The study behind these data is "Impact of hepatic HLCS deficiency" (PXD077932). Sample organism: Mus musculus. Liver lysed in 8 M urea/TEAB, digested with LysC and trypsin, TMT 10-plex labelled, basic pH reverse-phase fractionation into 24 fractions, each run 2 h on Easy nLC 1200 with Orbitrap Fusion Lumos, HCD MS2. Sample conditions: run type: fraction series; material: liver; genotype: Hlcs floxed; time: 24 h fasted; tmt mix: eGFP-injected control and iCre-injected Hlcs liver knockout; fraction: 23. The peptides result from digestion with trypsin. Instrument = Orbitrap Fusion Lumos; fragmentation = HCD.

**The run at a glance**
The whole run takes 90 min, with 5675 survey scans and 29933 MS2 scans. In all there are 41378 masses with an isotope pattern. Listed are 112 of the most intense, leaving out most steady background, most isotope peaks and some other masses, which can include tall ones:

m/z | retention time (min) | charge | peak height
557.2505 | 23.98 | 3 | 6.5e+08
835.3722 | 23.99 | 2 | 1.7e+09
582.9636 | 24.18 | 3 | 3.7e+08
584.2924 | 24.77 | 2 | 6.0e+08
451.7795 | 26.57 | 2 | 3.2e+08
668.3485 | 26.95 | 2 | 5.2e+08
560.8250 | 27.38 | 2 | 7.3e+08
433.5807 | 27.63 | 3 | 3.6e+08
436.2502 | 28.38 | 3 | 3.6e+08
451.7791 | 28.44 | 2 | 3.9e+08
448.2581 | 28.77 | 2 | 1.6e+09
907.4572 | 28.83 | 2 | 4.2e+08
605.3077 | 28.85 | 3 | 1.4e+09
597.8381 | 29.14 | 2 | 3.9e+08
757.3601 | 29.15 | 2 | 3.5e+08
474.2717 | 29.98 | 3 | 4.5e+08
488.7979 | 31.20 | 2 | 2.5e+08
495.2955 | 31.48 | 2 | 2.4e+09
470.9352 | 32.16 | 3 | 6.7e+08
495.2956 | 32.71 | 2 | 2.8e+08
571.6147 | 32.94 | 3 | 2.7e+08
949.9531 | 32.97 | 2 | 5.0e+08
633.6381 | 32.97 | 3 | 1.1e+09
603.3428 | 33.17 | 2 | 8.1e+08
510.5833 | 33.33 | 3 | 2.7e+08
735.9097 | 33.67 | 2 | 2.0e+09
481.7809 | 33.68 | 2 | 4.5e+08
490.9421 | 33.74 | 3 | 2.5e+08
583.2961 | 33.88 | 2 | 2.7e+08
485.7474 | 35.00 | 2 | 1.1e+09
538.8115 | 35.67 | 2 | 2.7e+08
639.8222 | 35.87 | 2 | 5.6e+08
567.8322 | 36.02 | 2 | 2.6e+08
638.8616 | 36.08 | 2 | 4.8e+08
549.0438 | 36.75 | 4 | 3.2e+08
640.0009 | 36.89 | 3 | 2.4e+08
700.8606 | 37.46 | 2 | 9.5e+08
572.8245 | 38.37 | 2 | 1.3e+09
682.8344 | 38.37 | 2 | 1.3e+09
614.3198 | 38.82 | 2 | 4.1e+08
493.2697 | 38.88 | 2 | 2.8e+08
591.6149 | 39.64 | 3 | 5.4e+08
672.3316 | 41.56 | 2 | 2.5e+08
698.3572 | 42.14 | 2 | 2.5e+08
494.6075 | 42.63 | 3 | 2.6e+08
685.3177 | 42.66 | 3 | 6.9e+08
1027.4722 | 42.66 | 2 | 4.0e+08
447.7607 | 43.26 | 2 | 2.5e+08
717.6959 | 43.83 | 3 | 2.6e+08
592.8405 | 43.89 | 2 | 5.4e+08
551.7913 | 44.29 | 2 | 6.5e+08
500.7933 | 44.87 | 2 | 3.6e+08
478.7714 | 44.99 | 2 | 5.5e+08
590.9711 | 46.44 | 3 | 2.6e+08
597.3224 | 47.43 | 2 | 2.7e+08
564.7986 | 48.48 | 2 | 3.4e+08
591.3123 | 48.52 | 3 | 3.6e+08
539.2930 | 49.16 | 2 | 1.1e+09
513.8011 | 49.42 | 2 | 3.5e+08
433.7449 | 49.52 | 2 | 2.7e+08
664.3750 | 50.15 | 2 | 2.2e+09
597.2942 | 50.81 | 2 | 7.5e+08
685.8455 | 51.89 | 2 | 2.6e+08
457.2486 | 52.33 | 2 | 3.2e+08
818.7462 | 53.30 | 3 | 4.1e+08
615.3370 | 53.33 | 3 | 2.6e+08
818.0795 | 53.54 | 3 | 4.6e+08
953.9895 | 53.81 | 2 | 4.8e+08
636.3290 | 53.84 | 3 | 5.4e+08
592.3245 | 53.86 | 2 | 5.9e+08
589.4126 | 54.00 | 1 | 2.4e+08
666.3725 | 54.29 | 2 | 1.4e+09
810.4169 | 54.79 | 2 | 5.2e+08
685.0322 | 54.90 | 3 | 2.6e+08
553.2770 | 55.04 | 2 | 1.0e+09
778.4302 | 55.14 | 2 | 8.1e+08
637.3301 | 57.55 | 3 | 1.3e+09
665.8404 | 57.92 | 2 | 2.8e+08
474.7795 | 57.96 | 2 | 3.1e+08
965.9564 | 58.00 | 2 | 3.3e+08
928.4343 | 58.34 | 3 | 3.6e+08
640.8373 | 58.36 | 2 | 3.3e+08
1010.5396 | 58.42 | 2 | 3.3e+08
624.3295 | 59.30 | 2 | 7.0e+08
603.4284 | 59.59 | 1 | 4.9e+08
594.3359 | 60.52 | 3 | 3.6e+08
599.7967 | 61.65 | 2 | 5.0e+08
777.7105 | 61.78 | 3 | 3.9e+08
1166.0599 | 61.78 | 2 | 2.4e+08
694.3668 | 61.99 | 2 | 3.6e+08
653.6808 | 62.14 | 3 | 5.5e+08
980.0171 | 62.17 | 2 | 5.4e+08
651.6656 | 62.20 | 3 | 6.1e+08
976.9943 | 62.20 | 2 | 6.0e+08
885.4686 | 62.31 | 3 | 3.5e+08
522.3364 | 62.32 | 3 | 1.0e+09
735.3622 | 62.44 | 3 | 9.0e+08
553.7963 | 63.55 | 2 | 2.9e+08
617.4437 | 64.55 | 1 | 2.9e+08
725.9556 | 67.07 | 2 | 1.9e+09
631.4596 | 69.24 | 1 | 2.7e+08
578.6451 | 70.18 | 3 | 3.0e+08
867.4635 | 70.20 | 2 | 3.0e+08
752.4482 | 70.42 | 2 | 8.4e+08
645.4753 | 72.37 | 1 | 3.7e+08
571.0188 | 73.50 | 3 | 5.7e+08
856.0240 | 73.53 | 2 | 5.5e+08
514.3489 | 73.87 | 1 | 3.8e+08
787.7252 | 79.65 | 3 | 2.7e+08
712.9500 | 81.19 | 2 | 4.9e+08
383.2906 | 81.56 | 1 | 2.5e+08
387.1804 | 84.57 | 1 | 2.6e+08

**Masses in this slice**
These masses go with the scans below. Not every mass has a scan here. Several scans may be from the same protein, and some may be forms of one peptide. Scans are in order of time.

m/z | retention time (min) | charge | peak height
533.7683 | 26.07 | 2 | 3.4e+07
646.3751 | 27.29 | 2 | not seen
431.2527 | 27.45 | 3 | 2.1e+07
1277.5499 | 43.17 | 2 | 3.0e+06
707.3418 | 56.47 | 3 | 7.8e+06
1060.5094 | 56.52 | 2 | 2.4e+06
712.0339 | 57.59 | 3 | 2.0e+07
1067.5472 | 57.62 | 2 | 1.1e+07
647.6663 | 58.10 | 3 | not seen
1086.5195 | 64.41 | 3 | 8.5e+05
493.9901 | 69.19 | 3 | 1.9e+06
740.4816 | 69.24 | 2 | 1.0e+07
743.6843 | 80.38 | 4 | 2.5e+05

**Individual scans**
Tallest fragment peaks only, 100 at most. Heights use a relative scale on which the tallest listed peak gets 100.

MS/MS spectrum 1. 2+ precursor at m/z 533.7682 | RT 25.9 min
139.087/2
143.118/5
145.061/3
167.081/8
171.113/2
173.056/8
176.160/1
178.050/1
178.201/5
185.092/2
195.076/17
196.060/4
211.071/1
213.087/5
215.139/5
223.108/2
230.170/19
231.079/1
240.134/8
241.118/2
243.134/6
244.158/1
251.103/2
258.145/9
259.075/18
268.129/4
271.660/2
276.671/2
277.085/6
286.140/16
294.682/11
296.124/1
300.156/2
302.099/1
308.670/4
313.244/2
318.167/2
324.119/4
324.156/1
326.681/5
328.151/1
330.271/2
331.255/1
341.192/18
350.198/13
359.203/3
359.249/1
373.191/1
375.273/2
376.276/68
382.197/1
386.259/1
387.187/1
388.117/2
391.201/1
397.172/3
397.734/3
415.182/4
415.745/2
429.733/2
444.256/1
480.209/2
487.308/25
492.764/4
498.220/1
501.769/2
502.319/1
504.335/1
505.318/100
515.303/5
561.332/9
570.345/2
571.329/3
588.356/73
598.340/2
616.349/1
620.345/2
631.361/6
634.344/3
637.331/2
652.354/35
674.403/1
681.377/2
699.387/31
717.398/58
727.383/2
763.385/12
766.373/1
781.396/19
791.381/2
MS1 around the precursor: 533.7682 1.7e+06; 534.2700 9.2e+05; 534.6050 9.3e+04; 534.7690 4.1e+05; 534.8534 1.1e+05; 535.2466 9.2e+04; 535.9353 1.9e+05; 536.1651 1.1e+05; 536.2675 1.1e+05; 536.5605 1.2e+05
Peptide matches:
1. DGLEM[Oxidation]EK[TMT6plex] (98%)
Source protein: Translationally-controlled tumor protein (Tpt1, P63028)
Ions assigned: 376.276 [y1] | 505.318 [y2] | 652.354 [y3] | 781.396 [y4] | 391.201 [y4 2+] | 173.056 [b2] | 286.140 [b3] | 415.182 [b4] | 359.249 [y1-NH3] | 487.308 [y2-H2O] | 588.356 [y3-CH4SO] | 634.344 [y3-H2O] | 717.398 [y4-CH4SO] | 763.385 [y4-H2O] | 359.203 [y4-CH4SO 2+] | 382.197 [y4-H2O 2+] | 268.129 [b3-H2O] | 397.172 [b4-H2O] | 498.220 [b5-CH4SO] | 145.061 [a2] | 258.145 [a3] | 387.187 [a4] | 501.769 [precursor-CH4SO 2+] | 143.118 [int GL-CO] | 171.113 [int GL] | 215.139 [int LE-CO] | 243.134 [int LE] | 259.075 [int EM[Oxidation]-H2O] | 277.085 [int EM[Oxidation]] | 300.156 [int GLE] | 230.170 [tag ion]

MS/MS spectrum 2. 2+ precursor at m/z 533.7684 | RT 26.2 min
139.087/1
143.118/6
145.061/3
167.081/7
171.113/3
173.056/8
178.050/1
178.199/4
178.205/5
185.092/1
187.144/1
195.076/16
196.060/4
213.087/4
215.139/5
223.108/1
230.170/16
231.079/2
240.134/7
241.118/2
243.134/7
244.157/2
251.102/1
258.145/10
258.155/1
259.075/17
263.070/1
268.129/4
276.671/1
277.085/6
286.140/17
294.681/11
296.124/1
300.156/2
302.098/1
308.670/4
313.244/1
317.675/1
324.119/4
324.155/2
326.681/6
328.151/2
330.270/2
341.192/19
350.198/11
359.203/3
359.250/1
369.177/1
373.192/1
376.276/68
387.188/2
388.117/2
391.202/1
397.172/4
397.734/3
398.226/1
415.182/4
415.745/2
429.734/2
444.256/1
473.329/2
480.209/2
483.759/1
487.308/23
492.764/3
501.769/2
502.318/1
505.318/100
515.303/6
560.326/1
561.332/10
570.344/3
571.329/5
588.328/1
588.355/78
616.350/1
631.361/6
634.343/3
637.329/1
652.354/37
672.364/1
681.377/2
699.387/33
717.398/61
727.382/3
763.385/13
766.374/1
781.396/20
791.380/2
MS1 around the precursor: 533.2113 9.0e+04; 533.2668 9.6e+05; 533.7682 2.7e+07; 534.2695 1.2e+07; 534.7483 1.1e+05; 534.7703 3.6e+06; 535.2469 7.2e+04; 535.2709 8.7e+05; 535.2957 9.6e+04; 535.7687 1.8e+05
Same precursor as scan 1 and at about the same time. Recurring here: that scan's b2, b3, b4, y1, y2, y3, y4 and y4 2+.
Peptide matches:
1. DGLEM[Oxidation]EK[TMT6plex] (98%)
Source protein: Translationally-controlled tumor protein (Tpt1, P63028)
Ions assigned: 376.276 [y1] | 505.318 [y2] | 652.354 [y3] | 781.396 [y4] | 391.202 [y4 2+] | 173.056 [b2] | 286.140 [b3] | 415.182 [b4] | 359.250 [y1-NH3] | 487.308 [y2-H2O] | 588.355 [y3-CH4SO] | 634.343 [y3-H2O] | 717.398 [y4-CH4SO] | 763.385 [y4-H2O] | 359.203 [y4-CH4SO 2+] | 268.129 [b3-H2O] | 397.172 [b4-H2O] | 145.061 [a2] | 258.145 [a3] | 387.188 [a4] | 501.769 [precursor-CH4SO 2+] | 143.118 [int GL-CO] | 171.113 [int GL] | 215.139 [int LE-CO] | 243.134 [int LE] | 259.075 [int EM[Oxidation]-H2O] | 277.085 [int EM[Oxidation]] | 300.156 [int GLE] | 230.170 [tag ion]

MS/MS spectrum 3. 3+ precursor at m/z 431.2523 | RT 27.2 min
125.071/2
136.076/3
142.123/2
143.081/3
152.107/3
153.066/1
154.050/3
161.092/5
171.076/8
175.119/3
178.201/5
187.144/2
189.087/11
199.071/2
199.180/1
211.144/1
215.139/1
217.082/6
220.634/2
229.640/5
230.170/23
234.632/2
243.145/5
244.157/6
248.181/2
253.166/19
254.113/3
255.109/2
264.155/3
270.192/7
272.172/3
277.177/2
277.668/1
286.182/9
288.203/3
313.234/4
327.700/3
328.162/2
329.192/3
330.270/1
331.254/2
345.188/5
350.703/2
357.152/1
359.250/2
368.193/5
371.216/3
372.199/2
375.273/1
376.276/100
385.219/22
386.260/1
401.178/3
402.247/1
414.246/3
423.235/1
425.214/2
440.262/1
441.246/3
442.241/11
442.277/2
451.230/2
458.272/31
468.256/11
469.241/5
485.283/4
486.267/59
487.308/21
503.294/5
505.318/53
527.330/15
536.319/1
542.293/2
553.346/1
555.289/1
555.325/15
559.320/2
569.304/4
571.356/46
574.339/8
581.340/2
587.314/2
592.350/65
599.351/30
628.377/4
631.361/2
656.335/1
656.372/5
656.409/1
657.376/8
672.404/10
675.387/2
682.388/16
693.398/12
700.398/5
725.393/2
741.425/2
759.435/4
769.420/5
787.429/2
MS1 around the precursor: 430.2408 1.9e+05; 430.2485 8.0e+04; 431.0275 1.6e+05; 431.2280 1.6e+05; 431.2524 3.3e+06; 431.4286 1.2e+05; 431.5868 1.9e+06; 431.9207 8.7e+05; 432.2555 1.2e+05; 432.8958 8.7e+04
Peptide matches:
1. LRDTLTSEK[TMT6plex] (99%)
Source protein: Calcyclin-binding protein (Cacybp, Q9CXW3)
Ions assigned: 376.276 [y1] | 505.318 [y2] | 253.166 [y2 2+] | 592.350 [y3] | 693.398 [y4] | 270.192 [b2] | 385.219 [b3] | 486.267 [b4] | 599.351 [b5] | 700.398 [b6] | 350.703 [b6 2+] | 787.429 [b7] | 359.250 [y1-NH3] | 487.308 [y2-H2O] | 244.157 [y2-H2O 2+] | 574.339 [y3-H2O] | 675.387 [y4-H2O] | 368.193 [b3-NH3] | 468.256 [b4-H2O] | 469.241 [b4-NH3] | 234.632 [b4-H2O 2+] | 581.340 [b5-H2O] | 682.388 [b6-H2O] | 769.420 [b7-H2O] | 458.272 [a4] | 571.356 [a5] | 672.404 [a6] | 759.435 [a7] | 161.092 [int TS-CO] | 171.076 [int TS-H2O] | 187.144 [int TL-CO] | 189.087 [int TS] | 199.071 [int DT-H2O] | 215.139 [int TL] | 217.082 [int DT] | 230.170 [tag ion]

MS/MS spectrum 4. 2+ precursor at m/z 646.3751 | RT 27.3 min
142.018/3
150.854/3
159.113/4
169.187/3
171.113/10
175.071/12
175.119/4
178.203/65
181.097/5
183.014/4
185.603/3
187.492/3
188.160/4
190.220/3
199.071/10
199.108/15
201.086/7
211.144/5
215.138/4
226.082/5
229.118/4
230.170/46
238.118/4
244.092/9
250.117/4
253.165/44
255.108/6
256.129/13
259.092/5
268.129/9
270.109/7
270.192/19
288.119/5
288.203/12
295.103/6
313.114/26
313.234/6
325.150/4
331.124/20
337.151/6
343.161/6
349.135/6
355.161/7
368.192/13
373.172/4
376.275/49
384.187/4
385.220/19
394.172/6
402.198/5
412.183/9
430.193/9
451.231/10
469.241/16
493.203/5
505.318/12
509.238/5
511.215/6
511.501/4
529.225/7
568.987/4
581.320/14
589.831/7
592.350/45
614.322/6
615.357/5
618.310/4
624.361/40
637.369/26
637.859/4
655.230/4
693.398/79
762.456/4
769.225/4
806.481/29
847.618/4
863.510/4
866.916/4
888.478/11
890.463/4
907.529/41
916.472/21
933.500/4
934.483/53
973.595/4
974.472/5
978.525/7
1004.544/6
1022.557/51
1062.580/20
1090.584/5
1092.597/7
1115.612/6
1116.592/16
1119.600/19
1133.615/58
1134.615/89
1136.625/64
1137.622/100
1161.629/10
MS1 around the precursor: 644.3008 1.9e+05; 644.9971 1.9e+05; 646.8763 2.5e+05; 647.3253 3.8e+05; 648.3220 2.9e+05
Same neutral mass as scan 3, in a different charge state and at about the same time. The peaks in common include that scan's b2, b3, y1, y2, y3 and y4.
Peptide matches:
1. LRDTLTSEK[TMT6plex] (99%)
Source protein: Calcyclin-binding protein (Cacybp, Q9CXW3)
Ions assigned: 376.275 [y1] | 505.318 [y2] | 592.350 [y3] | 693.398 [y4] | 806.481 [y5] | 907.529 [y6] | 1022.557 [y7] | 589.831 [y8 2+] | 270.192 [b2] | 385.220 [b3] | 916.472 [b8] | 1004.544 [y7-H2O] | 1161.629 [y8-NH3] | 581.320 [y8-NH3 2+] | 253.165 [b2-NH3] | 368.192 [b3-NH3] | 469.241 [b4-NH3] | 888.478 [a8] | 637.369 [precursor-H2O 2+] | 637.859 [precursor-NH3 2+] | 230.170 [tag ion]

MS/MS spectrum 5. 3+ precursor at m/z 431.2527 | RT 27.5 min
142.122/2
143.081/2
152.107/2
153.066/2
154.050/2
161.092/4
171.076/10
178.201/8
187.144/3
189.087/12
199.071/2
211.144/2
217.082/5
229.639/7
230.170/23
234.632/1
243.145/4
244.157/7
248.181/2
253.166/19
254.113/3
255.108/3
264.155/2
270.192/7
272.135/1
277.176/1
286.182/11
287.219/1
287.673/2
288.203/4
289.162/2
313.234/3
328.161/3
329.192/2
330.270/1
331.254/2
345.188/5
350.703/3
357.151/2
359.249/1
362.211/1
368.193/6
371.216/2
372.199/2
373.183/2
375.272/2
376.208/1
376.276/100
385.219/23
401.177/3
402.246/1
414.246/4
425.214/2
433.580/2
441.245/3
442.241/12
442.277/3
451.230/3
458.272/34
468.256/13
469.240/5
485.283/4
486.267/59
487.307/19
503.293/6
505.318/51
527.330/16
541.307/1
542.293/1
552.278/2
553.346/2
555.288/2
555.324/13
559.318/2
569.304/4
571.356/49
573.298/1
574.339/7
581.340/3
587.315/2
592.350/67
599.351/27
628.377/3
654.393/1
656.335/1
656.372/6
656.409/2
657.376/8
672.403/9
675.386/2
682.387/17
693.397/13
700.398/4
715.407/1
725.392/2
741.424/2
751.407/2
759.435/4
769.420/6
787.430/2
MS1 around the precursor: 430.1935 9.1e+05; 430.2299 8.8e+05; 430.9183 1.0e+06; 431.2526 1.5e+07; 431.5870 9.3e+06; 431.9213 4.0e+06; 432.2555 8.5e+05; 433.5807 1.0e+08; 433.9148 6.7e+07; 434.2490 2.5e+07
Same neutral mass as scan 4, in a different charge state and at about the same time. The peaks in common include scan 4's b2, b3, y1, y2, y3 and y4.
Peptide matches:
1. LRDTLTSEK[TMT6plex] (99%)
Source protein: Calcyclin-binding protein (Cacybp, Q9CXW3)
Ions assigned: 376.276 [y1] | 505.318 [y2] | 253.166 [y2 2+] | 592.350 [y3] | 693.397 [y4] | 270.192 [b2] | 385.219 [b3] | 486.267 [b4] | 599.351 [b5] | 700.398 [b6] | 350.703 [b6 2+] | 787.430 [b7] | 359.249 [y1-NH3] | 487.307 [y2-H2O] | 244.157 [y2-H2O 2+] | 574.339 [y3-H2O] | 287.673 [y3-H2O 2+] | 675.386 [y4-H2O] | 368.193 [b3-NH3] | 468.256 [b4-H2O] | 469.240 [b4-NH3] | 234.632 [b4-H2O 2+] | 581.340 [b5-H2O] | 682.387 [b6-H2O] | 769.420 [b7-H2O] | 458.272 [a4] | 571.356 [a5] | 672.403 [a6] | 759.435 [a7] | 161.092 [int TS-CO] | 171.076 [int TS-H2O] | 189.087 [int TS] | 199.071 [int DT-H2O] | 217.082 [int DT] | 272.135 [int RD] | 373.183 [int RDT] | 230.170 [tag ion]

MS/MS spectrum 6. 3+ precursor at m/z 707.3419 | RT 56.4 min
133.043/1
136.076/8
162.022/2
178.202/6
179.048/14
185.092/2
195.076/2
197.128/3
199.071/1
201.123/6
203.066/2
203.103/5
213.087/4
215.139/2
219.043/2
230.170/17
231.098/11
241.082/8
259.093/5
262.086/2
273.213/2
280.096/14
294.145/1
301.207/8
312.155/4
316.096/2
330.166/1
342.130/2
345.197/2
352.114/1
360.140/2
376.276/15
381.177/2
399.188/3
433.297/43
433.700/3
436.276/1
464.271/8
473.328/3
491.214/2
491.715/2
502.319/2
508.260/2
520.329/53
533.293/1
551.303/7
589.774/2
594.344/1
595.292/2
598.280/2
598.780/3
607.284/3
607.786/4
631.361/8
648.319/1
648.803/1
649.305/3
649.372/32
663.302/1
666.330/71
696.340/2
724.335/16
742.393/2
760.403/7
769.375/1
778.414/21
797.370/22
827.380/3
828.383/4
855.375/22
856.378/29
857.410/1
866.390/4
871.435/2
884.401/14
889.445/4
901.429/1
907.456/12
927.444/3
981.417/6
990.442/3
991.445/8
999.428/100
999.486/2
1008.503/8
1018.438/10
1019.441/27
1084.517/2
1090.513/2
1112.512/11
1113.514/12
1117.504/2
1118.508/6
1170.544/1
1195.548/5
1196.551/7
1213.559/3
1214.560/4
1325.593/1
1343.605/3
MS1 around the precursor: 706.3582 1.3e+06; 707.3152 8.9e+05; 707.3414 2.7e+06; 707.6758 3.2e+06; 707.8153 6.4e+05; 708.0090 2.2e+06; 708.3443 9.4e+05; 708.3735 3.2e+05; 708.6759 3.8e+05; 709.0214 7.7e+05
Peptide matches:
1. [TMT6plex]-AYSDMSDLTEEESGK[TMT6plex] (99%)
Source protein: Regulator of microtubule dynamics protein 3 (Rmdn3, Q3UJU9)
Ions assigned: 376.276 [y1] | 433.297 [y2] | 520.329 [y3] | 649.372 [y4] | 778.414 [y5] | 907.456 [y6] | 1008.503 [y7] | 301.207 [b1] | 464.271 [b2] | 551.303 [b3] | 666.330 [b4] | 797.370 [b5] | 884.401 [b6] | 999.428 [b7] | 1112.512 [b8] | 1213.559 [b9] | 502.319 [y3-H2O] | 631.361 [y4-H2O] | 760.403 [y5-H2O] | 889.445 [y6-H2O] | 533.293 [b3-H2O] | 648.319 [b4-H2O] | 866.390 [b6-H2O] | 981.417 [b7-H2O] | 1195.548 [b9-H2O] | 273.213 [a1] | 436.276 [a2] | 769.375 [a5] | 1084.517 [a8] | 197.128 [int LT-H2O] | 203.066 [int SD] | 203.103 [int TE-CO] | 213.087 [int TE-H2O] | 215.139 [int LT] | 231.098 [int TE] | 241.082 [int EE-H2O] | 259.093 [int EE] | 312.155 [int DLT-H2O] | 330.166 [int DLT] | 342.130 [int TEE-H2O] | 360.140 [int TEE] | 136.076 [immonium Y] | 230.170 [tag ion] | 1113.514 [b8 isotope] | 1196.551 [b9-H2O isotope] | 1214.560 [b9 isotope]

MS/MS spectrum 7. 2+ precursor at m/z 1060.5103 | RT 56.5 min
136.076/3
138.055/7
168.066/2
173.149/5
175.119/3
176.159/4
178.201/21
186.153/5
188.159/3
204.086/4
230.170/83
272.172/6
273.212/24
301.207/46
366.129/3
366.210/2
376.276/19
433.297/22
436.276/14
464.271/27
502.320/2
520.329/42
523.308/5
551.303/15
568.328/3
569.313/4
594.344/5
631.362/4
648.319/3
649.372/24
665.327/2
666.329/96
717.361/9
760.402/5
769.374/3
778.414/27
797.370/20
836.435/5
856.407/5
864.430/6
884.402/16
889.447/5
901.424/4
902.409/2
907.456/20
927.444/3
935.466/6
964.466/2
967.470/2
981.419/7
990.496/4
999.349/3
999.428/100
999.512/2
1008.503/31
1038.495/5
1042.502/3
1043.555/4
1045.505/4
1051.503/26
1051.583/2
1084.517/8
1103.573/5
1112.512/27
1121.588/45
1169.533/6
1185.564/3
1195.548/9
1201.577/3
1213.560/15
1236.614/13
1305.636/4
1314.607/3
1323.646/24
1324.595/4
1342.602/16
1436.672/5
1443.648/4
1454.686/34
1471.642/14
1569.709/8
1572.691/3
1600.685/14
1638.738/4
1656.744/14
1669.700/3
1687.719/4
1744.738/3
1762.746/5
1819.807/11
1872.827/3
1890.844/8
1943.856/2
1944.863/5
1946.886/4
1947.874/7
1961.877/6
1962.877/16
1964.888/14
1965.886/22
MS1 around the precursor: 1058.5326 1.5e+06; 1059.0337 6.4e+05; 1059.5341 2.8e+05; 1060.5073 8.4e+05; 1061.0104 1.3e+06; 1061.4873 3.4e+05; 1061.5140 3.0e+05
Same neutral mass as scan 6, in a different charge state and at about the same time. The peaks in common include that scan's b9, y1, y2, y3, y4, y5, y6 and y7.
Peptide matches:
1. [TMT6plex]-AYSDMSDLTEEESGK[TMT6plex] (99%)
Source protein: Regulator of microtubule dynamics protein 3 (Rmdn3, Q3UJU9)
Ions assigned: 376.276 [y1] | 433.297 [y2] | 520.329 [y3] | 649.372 [y4] | 778.414 [y5] | 907.456 [y6] | 1008.503 [y7] | 1121.588 [y8] | 1236.614 [y9] | 1323.646 [y10] | 1454.686 [y11] | 1569.709 [y12] | 1656.744 [y13] | 1819.807 [y14] | 301.207 [b1] | 464.271 [b2] | 551.303 [b3] | 666.329 [b4] | 797.370 [b5] | 884.402 [b6] | 999.428 [b7] | 1112.512 [b8] | 1213.560 [b9] | 1342.602 [b10] | 1471.642 [b11] | 1600.685 [b12] | 1687.719 [b13] | 1744.738 [b14] | 502.320 [y3-H2O] | 631.362 [y4-H2O] | 760.402 [y5-H2O] | 889.447 [y6-H2O] | 990.496 [y7-H2O] | 1103.573 [y8-H2O] | 1305.636 [y10-H2O] | 1436.672 [y11-H2O] | 1638.738 [y13-H2O] | 648.319 [b4-H2O] | 981.419 [b7-H2O] | 1195.548 [b9-H2O] | 1324.595 [b10-H2O] | 1669.700 [b13-H2O] | 273.212 [a1] | 436.276 [a2] | 523.308 [a3] | 769.374 [a5] | 856.407 [a6] | 1084.517 [a8] | 1185.564 [a9] | 1314.607 [a10] | 1443.648 [a11] | 1572.691 [a12] | 1051.503 [precursor-H2O 2+] | 366.129 [int YSD] | 136.076 [immonium Y] | 230.170 [tag ion]

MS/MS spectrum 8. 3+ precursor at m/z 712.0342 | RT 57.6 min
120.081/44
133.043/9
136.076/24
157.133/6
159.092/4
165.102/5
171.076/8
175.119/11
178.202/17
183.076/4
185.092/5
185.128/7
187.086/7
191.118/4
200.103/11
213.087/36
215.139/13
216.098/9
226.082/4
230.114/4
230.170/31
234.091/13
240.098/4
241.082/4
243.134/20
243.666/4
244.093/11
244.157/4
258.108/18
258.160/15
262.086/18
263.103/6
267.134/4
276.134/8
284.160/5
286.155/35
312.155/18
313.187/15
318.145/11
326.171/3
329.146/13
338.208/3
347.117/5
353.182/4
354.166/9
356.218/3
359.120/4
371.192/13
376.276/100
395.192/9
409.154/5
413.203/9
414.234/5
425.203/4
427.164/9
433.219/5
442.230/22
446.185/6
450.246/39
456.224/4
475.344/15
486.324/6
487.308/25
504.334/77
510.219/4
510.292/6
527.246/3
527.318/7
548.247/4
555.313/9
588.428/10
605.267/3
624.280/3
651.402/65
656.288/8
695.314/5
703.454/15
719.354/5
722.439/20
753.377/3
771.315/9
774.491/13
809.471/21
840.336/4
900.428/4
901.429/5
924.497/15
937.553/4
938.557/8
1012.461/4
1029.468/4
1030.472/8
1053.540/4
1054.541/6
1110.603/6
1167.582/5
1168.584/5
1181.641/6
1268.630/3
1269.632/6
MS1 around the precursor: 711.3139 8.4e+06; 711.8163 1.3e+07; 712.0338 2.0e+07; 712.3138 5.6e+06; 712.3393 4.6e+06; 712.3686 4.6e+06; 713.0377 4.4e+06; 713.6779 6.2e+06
Peptide matches:
1. LAQELPDVTNEDSAFQK[TMT6plex] (99%)
Source protein: Regulator of microtubule dynamics protein 3 (Rmdn3, Q3UJU9)
Ions assigned: 376.276 [y1] | 504.334 [y2] | 651.402 [y3] | 722.439 [y4] | 809.471 [y5] | 924.497 [y6] | 1053.540 [y7] | 1167.582 [y8] | 1268.630 [y9] | 185.128 [b2] | 313.187 [b3] | 442.230 [b4] | 555.313 [b5] | 486.324 [y2-H2O] | 487.308 [y2-NH3] | 244.157 [y2-NH3 2+] | 425.203 [b4-NH3] | 157.133 [a2] | 414.234 [a4] | 527.318 [a5] | 312.155 [int PDV] | 326.171 [int LPD] | 329.146 [int AQE] | 353.182 [int QEL-H2O] | 359.120 [int NED] | 371.192 [int QEL] | 413.203 [int PDVT] | 527.246 [int PDVTN] | 656.288 [int PDVTNE] | 120.081 [immonium F] | 230.170 [tag ion] | 1168.584 [y8 isotope]

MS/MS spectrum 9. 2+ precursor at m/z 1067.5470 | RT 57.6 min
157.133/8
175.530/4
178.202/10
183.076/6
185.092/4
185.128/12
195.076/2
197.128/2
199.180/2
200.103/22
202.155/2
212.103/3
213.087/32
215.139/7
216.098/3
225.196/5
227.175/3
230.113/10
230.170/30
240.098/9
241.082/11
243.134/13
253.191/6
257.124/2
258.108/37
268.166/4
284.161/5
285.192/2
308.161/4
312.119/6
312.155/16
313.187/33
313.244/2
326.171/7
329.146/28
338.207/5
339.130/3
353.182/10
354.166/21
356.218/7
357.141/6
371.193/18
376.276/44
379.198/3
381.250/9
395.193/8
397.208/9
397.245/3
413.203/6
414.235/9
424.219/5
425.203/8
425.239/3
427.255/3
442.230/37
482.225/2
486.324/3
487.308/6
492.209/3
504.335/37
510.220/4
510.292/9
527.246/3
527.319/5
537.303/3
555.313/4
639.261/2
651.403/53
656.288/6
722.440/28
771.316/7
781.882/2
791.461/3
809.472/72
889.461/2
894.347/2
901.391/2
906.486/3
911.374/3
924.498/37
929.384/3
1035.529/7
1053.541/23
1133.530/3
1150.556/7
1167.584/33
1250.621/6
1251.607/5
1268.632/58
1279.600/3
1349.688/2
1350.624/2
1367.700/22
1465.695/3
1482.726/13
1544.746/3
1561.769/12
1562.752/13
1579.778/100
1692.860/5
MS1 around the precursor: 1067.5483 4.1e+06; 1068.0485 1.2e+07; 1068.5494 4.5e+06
The same neutral mass as scan 8, in a different charge state and at about the same time. Shared peaks include that scan's y2, y3, y4, y5, y6, y7, y8 and y9.
Peptide matches:
1. LAQELPDVTNEDSAFQK[TMT6plex] (99%)
Source protein: Regulator of microtubule dynamics protein 3 (Rmdn3, Q3UJU9)
Ions assigned: 376.276 [y1] | 504.335 [y2] | 651.403 [y3] | 722.440 [y4] | 809.472 [y5] | 924.498 [y6] | 1053.541 [y7] | 1167.584 [y8] | 1268.632 [y9] | 1367.700 [y10] | 1482.726 [y11] | 1579.778 [y12] | 1692.860 [y13] | 185.128 [b2] | 313.187 [b3] | 442.230 [b4] | 555.313 [b5] | 486.324 [y2-H2O] | 487.308 [y2-NH3] | 791.461 [y5-H2O] | 906.486 [y6-H2O] | 1035.529 [y7-H2O] | 1150.556 [y8-NH3] | 1250.621 [y9-H2O] | 1251.607 [y9-NH3] | 1349.688 [y10-H2O] | 1561.769 [y12-H2O] | 1562.752 [y12-NH3] | 781.882 [y12-NH3 2+] | 424.219 [b4-H2O] | 425.203 [b4-NH3] | 537.303 [b5-H2O] | 157.133 [a2] | 285.192 [a3] | 414.235 [a4] | 527.319 [a5] | 185.092 [int PD-CO] | 200.103 [int AQ] | 213.087 [int PD] | 215.139 [int EL-CO] | 216.098 [int TN] | 230.113 [int QE-CO] | 240.098 [int QE-H2O] | 243.134 [int EL] | 258.108 [int QE] | 312.155 [int PDV] | 326.171 [int LPD] | 329.146 [int AQE] | 353.182 [int QEL-H2O] | 371.193 [int QEL] | 413.203 [int PDVT] | 425.239 [int LPDV] | 527.246 [int PDVTN] | 656.288 [int PDVTNE] | 230.170 [tag ion]

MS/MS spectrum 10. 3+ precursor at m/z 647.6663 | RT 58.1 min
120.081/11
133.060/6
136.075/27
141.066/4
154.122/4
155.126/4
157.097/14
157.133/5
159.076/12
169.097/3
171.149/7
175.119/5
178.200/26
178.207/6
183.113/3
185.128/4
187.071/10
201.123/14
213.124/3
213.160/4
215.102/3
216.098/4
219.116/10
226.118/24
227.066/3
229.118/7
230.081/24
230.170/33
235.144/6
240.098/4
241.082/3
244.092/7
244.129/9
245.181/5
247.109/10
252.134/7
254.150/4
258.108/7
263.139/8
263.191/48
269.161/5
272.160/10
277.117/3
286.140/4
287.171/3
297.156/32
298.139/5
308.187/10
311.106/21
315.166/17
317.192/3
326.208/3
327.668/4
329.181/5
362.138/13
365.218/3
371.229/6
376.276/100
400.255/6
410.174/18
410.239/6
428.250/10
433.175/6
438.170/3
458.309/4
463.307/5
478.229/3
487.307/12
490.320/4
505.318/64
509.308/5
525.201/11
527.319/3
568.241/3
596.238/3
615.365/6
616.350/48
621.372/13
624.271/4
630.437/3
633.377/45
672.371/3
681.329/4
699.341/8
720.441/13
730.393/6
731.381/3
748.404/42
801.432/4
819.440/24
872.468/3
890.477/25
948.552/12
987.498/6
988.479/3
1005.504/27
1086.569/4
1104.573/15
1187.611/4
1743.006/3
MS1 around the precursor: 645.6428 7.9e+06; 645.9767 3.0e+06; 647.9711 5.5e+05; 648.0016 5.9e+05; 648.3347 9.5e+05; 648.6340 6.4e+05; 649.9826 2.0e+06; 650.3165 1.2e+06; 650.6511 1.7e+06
Peptide matches:
1. GVSAIVYM[Oxidation]VDAADQEK[TMT6plex] (99%)
Source protein: ADP-ribosylation factor-like protein 8A (Arl8a, Q8VEH3)
Ions assigned: 376.276 [y1] | 505.318 [y2] | 633.377 [y3] | 317.192 [y3 2+] | 748.404 [y4] | 819.440 [y5] | 890.477 [y6] | 1005.504 [y7] | 1104.573 [y8] | 157.097 [b2] | 244.129 [b3] | 315.166 [b4] | 428.250 [b5] | 527.319 [b6] | 487.307 [y2-H2O] | 615.365 [y3-H2O] | 616.350 [y3-NH3] | 308.187 [y3-H2O 2+] | 730.393 [y4-H2O] | 731.381 [y4-NH3] | 801.432 [y5-H2O] | 872.468 [y6-H2O] | 987.498 [y7-H2O] | 988.479 [y7-NH3] | 1086.569 [y8-H2O] | 1187.611 [y9-CH4SO] | 226.118 [b3-H2O] | 297.156 [b4-H2O] | 410.239 [b5-H2O] | 509.308 [b6-H2O] | 672.371 [b7-H2O] | 287.171 [a4] | 400.255 [a5] | 141.066 [int SA-H2O] | 157.133 [int AI-CO] | 159.076 [int SA] | 185.128 [int AI] | 187.071 [int DA] | 213.160 [int IV] | 215.102 [int VD] | 216.098 [int DQ-CO] | 219.116 [int M[Oxidation]V-CO] | 235.144 [int VY-CO] | 240.098 [int QE-H2O] | 244.092 [int DQ] | 247.109 [int M[Oxidation]V] | 254.150 [int SAI-H2O] | 258.108 [int QE] | 263.139 [int VY] | 272.160 [int SAI] | 286.140 [int VDA] | 311.106 [int YM[Oxidation]] | 362.138 [int M[Oxidation]VD] | 371.229 [int VSAI] | 410.174 [int VYM[Oxidation]] | 433.175 [int M[Oxidation]VDA] | 525.201 [int YM[Oxidation]VD] | 136.075 [immonium Y] | 230.170 [tag ion]

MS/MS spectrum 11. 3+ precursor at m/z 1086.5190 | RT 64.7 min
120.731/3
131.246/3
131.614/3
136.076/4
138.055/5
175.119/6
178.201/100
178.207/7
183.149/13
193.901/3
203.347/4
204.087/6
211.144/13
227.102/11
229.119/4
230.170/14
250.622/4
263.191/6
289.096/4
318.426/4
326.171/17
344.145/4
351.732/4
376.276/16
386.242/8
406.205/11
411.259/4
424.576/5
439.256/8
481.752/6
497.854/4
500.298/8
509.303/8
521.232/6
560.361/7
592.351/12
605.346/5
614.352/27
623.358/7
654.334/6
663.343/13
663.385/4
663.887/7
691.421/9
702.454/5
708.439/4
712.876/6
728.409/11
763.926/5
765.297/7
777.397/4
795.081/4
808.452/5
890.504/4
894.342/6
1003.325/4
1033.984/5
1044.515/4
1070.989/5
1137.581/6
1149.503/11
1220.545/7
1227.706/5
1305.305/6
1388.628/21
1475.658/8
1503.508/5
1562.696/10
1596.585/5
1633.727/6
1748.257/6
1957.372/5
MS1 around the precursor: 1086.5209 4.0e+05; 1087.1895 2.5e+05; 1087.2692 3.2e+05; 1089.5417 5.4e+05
Peptide matches:
1. [TMT6plex]-K[TMT6plex]DS[Phospho]LDLDVEAASSPAAAALEEDDSSGR (95%)
Source protein: Regulator of microtubule dynamics protein 3 (Rmdn3, Q3UJU9)
Ions assigned: 175.119 [y1] | 406.205 [y4] | 521.232 [y5] | 765.297 [y7] | 894.342 [y8] | 1149.503 [y11] | 1220.545 [y12] | 1388.628 [y14] | 1475.658 [y15] | 1562.696 [y16] | 1633.727 [y17] | 702.454 [b2] | 351.732 [b2 2+] | 663.343 [b7 2+] | 712.876 [b8 2+] | 777.397 [b9 2+] | 386.242 [b3-H3PO4 2+] | 500.298 [b5-H3PO4 2+] | 1227.706 [b7-H3PO4] | 614.352 [b7-H3PO4 2+] | 654.334 [b7-H2O 2+] | 663.887 [b8-H3PO4 2+] | 728.409 [b9-H3PO4 2+] | 763.926 [b10-H3PO4 2+] | 344.145 [int DLD] | 230.170 [tag ion]

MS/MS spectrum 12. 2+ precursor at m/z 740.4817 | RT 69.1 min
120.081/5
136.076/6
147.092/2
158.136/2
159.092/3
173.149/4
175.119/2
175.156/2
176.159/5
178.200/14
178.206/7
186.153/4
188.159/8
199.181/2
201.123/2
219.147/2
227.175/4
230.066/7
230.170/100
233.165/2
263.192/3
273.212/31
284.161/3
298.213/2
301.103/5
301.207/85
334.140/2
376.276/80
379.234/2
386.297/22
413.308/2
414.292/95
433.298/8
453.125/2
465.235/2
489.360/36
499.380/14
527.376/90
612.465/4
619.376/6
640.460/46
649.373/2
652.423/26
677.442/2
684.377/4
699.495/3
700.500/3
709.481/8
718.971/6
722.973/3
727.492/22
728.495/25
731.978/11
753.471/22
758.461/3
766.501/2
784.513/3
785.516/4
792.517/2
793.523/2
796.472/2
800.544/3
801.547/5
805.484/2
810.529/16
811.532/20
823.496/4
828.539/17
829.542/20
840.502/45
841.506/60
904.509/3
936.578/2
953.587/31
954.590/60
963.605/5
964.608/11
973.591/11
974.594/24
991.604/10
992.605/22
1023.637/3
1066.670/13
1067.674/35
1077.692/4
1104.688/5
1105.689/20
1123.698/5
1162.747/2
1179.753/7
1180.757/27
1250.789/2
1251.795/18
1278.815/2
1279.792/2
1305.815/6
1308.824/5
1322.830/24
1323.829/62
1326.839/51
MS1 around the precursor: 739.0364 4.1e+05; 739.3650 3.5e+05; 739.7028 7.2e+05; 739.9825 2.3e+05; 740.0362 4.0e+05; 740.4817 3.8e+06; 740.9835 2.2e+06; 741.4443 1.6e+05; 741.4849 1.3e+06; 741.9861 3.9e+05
Peptide matches:
1. [TMT6plex]-ALLLSTYIK[TMT6plex] (99%)
Source protein: AP-2 complex subunit alpha-2 (Ap2a2, P17427) (or a close relative)
Ions assigned: 376.276 [y1] | 489.360 [y2] | 652.423 [y3] | 753.471 [y4] | 840.502 [y5] | 953.587 [y6] | 1066.670 [y7] | 1179.753 [y8] | 301.207 [b1] | 414.292 [b2] | 527.376 [b3] | 640.460 [b4] | 727.492 [b5] | 828.539 [b6] | 991.604 [b7] | 1104.688 [b8] | 709.481 [b5-H2O] | 810.529 [b6-H2O] | 973.591 [b7-H2O] | 273.212 [a1] | 386.297 [a2] | 499.380 [a3] | 612.465 [a4] | 699.495 [a5] | 800.544 [a6] | 963.605 [a7] | 199.181 [int LL-CO] | 201.123 [int LS] | 227.175 [int LL] | 465.235 [int LSTY] | 136.076 [immonium Y] | 230.170 [tag ion]

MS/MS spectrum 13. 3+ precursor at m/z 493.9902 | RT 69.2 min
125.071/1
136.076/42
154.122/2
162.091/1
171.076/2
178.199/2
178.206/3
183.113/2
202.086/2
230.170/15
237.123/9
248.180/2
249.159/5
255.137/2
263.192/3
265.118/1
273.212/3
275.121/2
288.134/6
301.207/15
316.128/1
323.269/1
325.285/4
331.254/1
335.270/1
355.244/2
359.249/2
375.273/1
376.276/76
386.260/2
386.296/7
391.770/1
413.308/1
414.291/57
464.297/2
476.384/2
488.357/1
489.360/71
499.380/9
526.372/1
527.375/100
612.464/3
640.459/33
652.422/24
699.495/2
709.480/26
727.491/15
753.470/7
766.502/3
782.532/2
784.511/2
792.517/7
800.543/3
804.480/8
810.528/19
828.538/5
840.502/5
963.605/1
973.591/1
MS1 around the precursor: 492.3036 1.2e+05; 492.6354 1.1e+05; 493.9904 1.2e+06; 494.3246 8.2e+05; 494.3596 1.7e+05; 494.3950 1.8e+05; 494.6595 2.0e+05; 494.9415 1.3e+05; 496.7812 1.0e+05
Same neutral mass as scan 12, in a different charge state and at about the same time. Shared peaks include scan 12's b4, b5, b6, y1, y2, y3, y4 and y5.
Peptide matches:
1. [TMT6plex]-ALLLSTYIK[TMT6plex] (99%)
Source protein: AP-2 complex subunit alpha-2 (Ap2a2, P17427) (or a close relative)
Ions assigned: 376.276 [y1] | 489.360 [y2] | 652.422 [y3] | 753.470 [y4] | 840.502 [y5] | 301.207 [b1] | 414.291 [b2] | 527.375 [b3] | 640.459 [b4] | 727.491 [b5] | 828.538 [b6] | 359.249 [y1-NH3] | 709.480 [b5-H2O] | 810.528 [b6-H2O] | 973.591 [b7-H2O] | 273.212 [a1] | 386.296 [a2] | 499.380 [a3] | 612.464 [a4] | 699.495 [a5] | 800.543 [a6] | 237.123 [int TY-CO] | 265.118 [int TY] | 136.076 [immonium Y] | 230.170 [tag ion]

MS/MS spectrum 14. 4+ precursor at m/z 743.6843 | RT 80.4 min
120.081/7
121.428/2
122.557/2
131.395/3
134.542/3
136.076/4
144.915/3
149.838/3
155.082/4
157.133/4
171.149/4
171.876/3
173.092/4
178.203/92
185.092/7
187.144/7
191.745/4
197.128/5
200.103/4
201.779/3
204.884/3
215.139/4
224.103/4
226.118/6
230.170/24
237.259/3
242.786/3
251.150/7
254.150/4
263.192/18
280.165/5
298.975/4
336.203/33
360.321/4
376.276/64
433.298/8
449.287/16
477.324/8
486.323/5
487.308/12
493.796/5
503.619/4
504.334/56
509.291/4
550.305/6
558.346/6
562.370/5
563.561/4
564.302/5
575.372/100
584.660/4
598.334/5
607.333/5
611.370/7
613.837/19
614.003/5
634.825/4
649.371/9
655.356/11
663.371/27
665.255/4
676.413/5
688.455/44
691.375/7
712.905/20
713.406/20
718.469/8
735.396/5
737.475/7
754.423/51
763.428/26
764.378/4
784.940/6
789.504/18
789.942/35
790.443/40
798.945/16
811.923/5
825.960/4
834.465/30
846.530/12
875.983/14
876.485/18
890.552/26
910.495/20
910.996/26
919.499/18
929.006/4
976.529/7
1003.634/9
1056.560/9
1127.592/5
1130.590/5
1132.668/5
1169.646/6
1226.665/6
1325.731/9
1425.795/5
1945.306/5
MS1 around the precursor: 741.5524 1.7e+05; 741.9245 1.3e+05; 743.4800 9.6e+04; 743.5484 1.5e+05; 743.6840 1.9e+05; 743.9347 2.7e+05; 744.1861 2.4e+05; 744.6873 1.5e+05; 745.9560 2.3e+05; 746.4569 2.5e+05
Peptide matches:
1. VVHLLNDQHLGVVTAATSLITTLAQK[TMT6plex] (99%)
Source protein: AP-2 complex subunit alpha-2 (Ap2a2, P17427)
Ions assigned: 376.276 [y1] | 504.334 [y2] | 575.372 [y3] | 688.455 [y4] | 789.504 [y5] | 890.552 [y6] | 1003.634 [y7] | 336.203 [b3] | 449.287 [b4] | 562.370 [b5] | 676.413 [b6] | 919.499 [b8] | 1056.560 [b9] | 1169.646 [b10] | 1226.665 [b11] | 613.837 [b11 2+] | 1325.731 [b12] | 663.371 [b12 2+] | 712.905 [b13 2+] | 763.428 [b14 2+] | 509.291 [b14 3+] | 798.945 [b15 2+] | 834.465 [b16 2+] | 486.323 [y2-H2O] | 487.308 [y2-NH3] | 558.346 [y3-NH3] | 754.423 [b14-H2O 2+] | 789.942 [b15-H2O 2+] | 875.983 [b17-H2O 2+] | 976.529 [b19-NH3 2+] | 171.149 [a2] | 155.082 [int TA-H2O] | 173.092 [int TA] | 187.144 [int IT-CO] | 197.128 [int IT-H2O] | 200.103 [int AQ] | 215.139 [int IT] | 251.150 [int HL] | 230.170 [tag ion] | 713.406 [b13 2+ isotope] | 790.443 [b15-H2O 2+ isotope] | 876.485 [b17-H2O 2+ isotope]

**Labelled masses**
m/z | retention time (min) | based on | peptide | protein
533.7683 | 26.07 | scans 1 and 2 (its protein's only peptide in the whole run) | DGLEM[Oxidation]EK[TMT6plex] | Tpt1 (rests on one peptide)
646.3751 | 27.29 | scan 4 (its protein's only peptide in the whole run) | LRDTLTSEK[TMT6plex] | Cacybp (rests on one peptide)
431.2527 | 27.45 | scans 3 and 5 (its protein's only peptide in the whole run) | LRDTLTSEK[TMT6plex] | Cacybp (rests on one peptide)
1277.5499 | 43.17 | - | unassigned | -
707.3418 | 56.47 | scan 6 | [TMT6plex]-AYSDMSDLTEEESGK[TMT6plex] | Rmdn3
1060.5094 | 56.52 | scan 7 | [TMT6plex]-AYSDMSDLTEEESGK[TMT6plex] | Rmdn3
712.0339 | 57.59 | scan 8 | LAQELPDVTNEDSAFQK[TMT6plex] | Rmdn3
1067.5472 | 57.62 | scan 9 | LAQELPDVTNEDSAFQK[TMT6plex] | Rmdn3
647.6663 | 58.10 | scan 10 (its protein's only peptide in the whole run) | GVSAIVYM[Oxidation]VDAADQEK[TMT6plex] | Arl8a (rests on one peptide)
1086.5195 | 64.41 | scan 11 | [TMT6plex]-K[TMT6plex]DS[Phospho]LDLDVEAASSPAAAALEEDDSSGR | Rmdn3
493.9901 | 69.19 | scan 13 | [TMT6plex]-ALLLSTYIK[TMT6plex] | Ap2a2 (or a close relative)
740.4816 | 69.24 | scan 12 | [TMT6plex]-ALLLSTYIK[TMT6plex] | Ap2a2 (or a close relative)
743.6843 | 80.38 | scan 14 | VVHLLNDQHLGVVTAATSLITTLAQK[TMT6plex] | Ap2a2

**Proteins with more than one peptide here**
- Scans 6, 7, 8, 9 and 11: 3 peptides of Regulator of microtubule dynamics protein 3 (Rmdn3, Q3UJU9). These scans cover residues 210-236, 284-298 and 444-460 of its 470 residues.
- Scans 12, 13 and 14: 2 peptides of AP-2 complex subunit alpha-2 (Ap2a2, P17427). These scans cover residues 192-217 and 538-546 of its 938 residues. 1 of the peptides could also come from a close relative.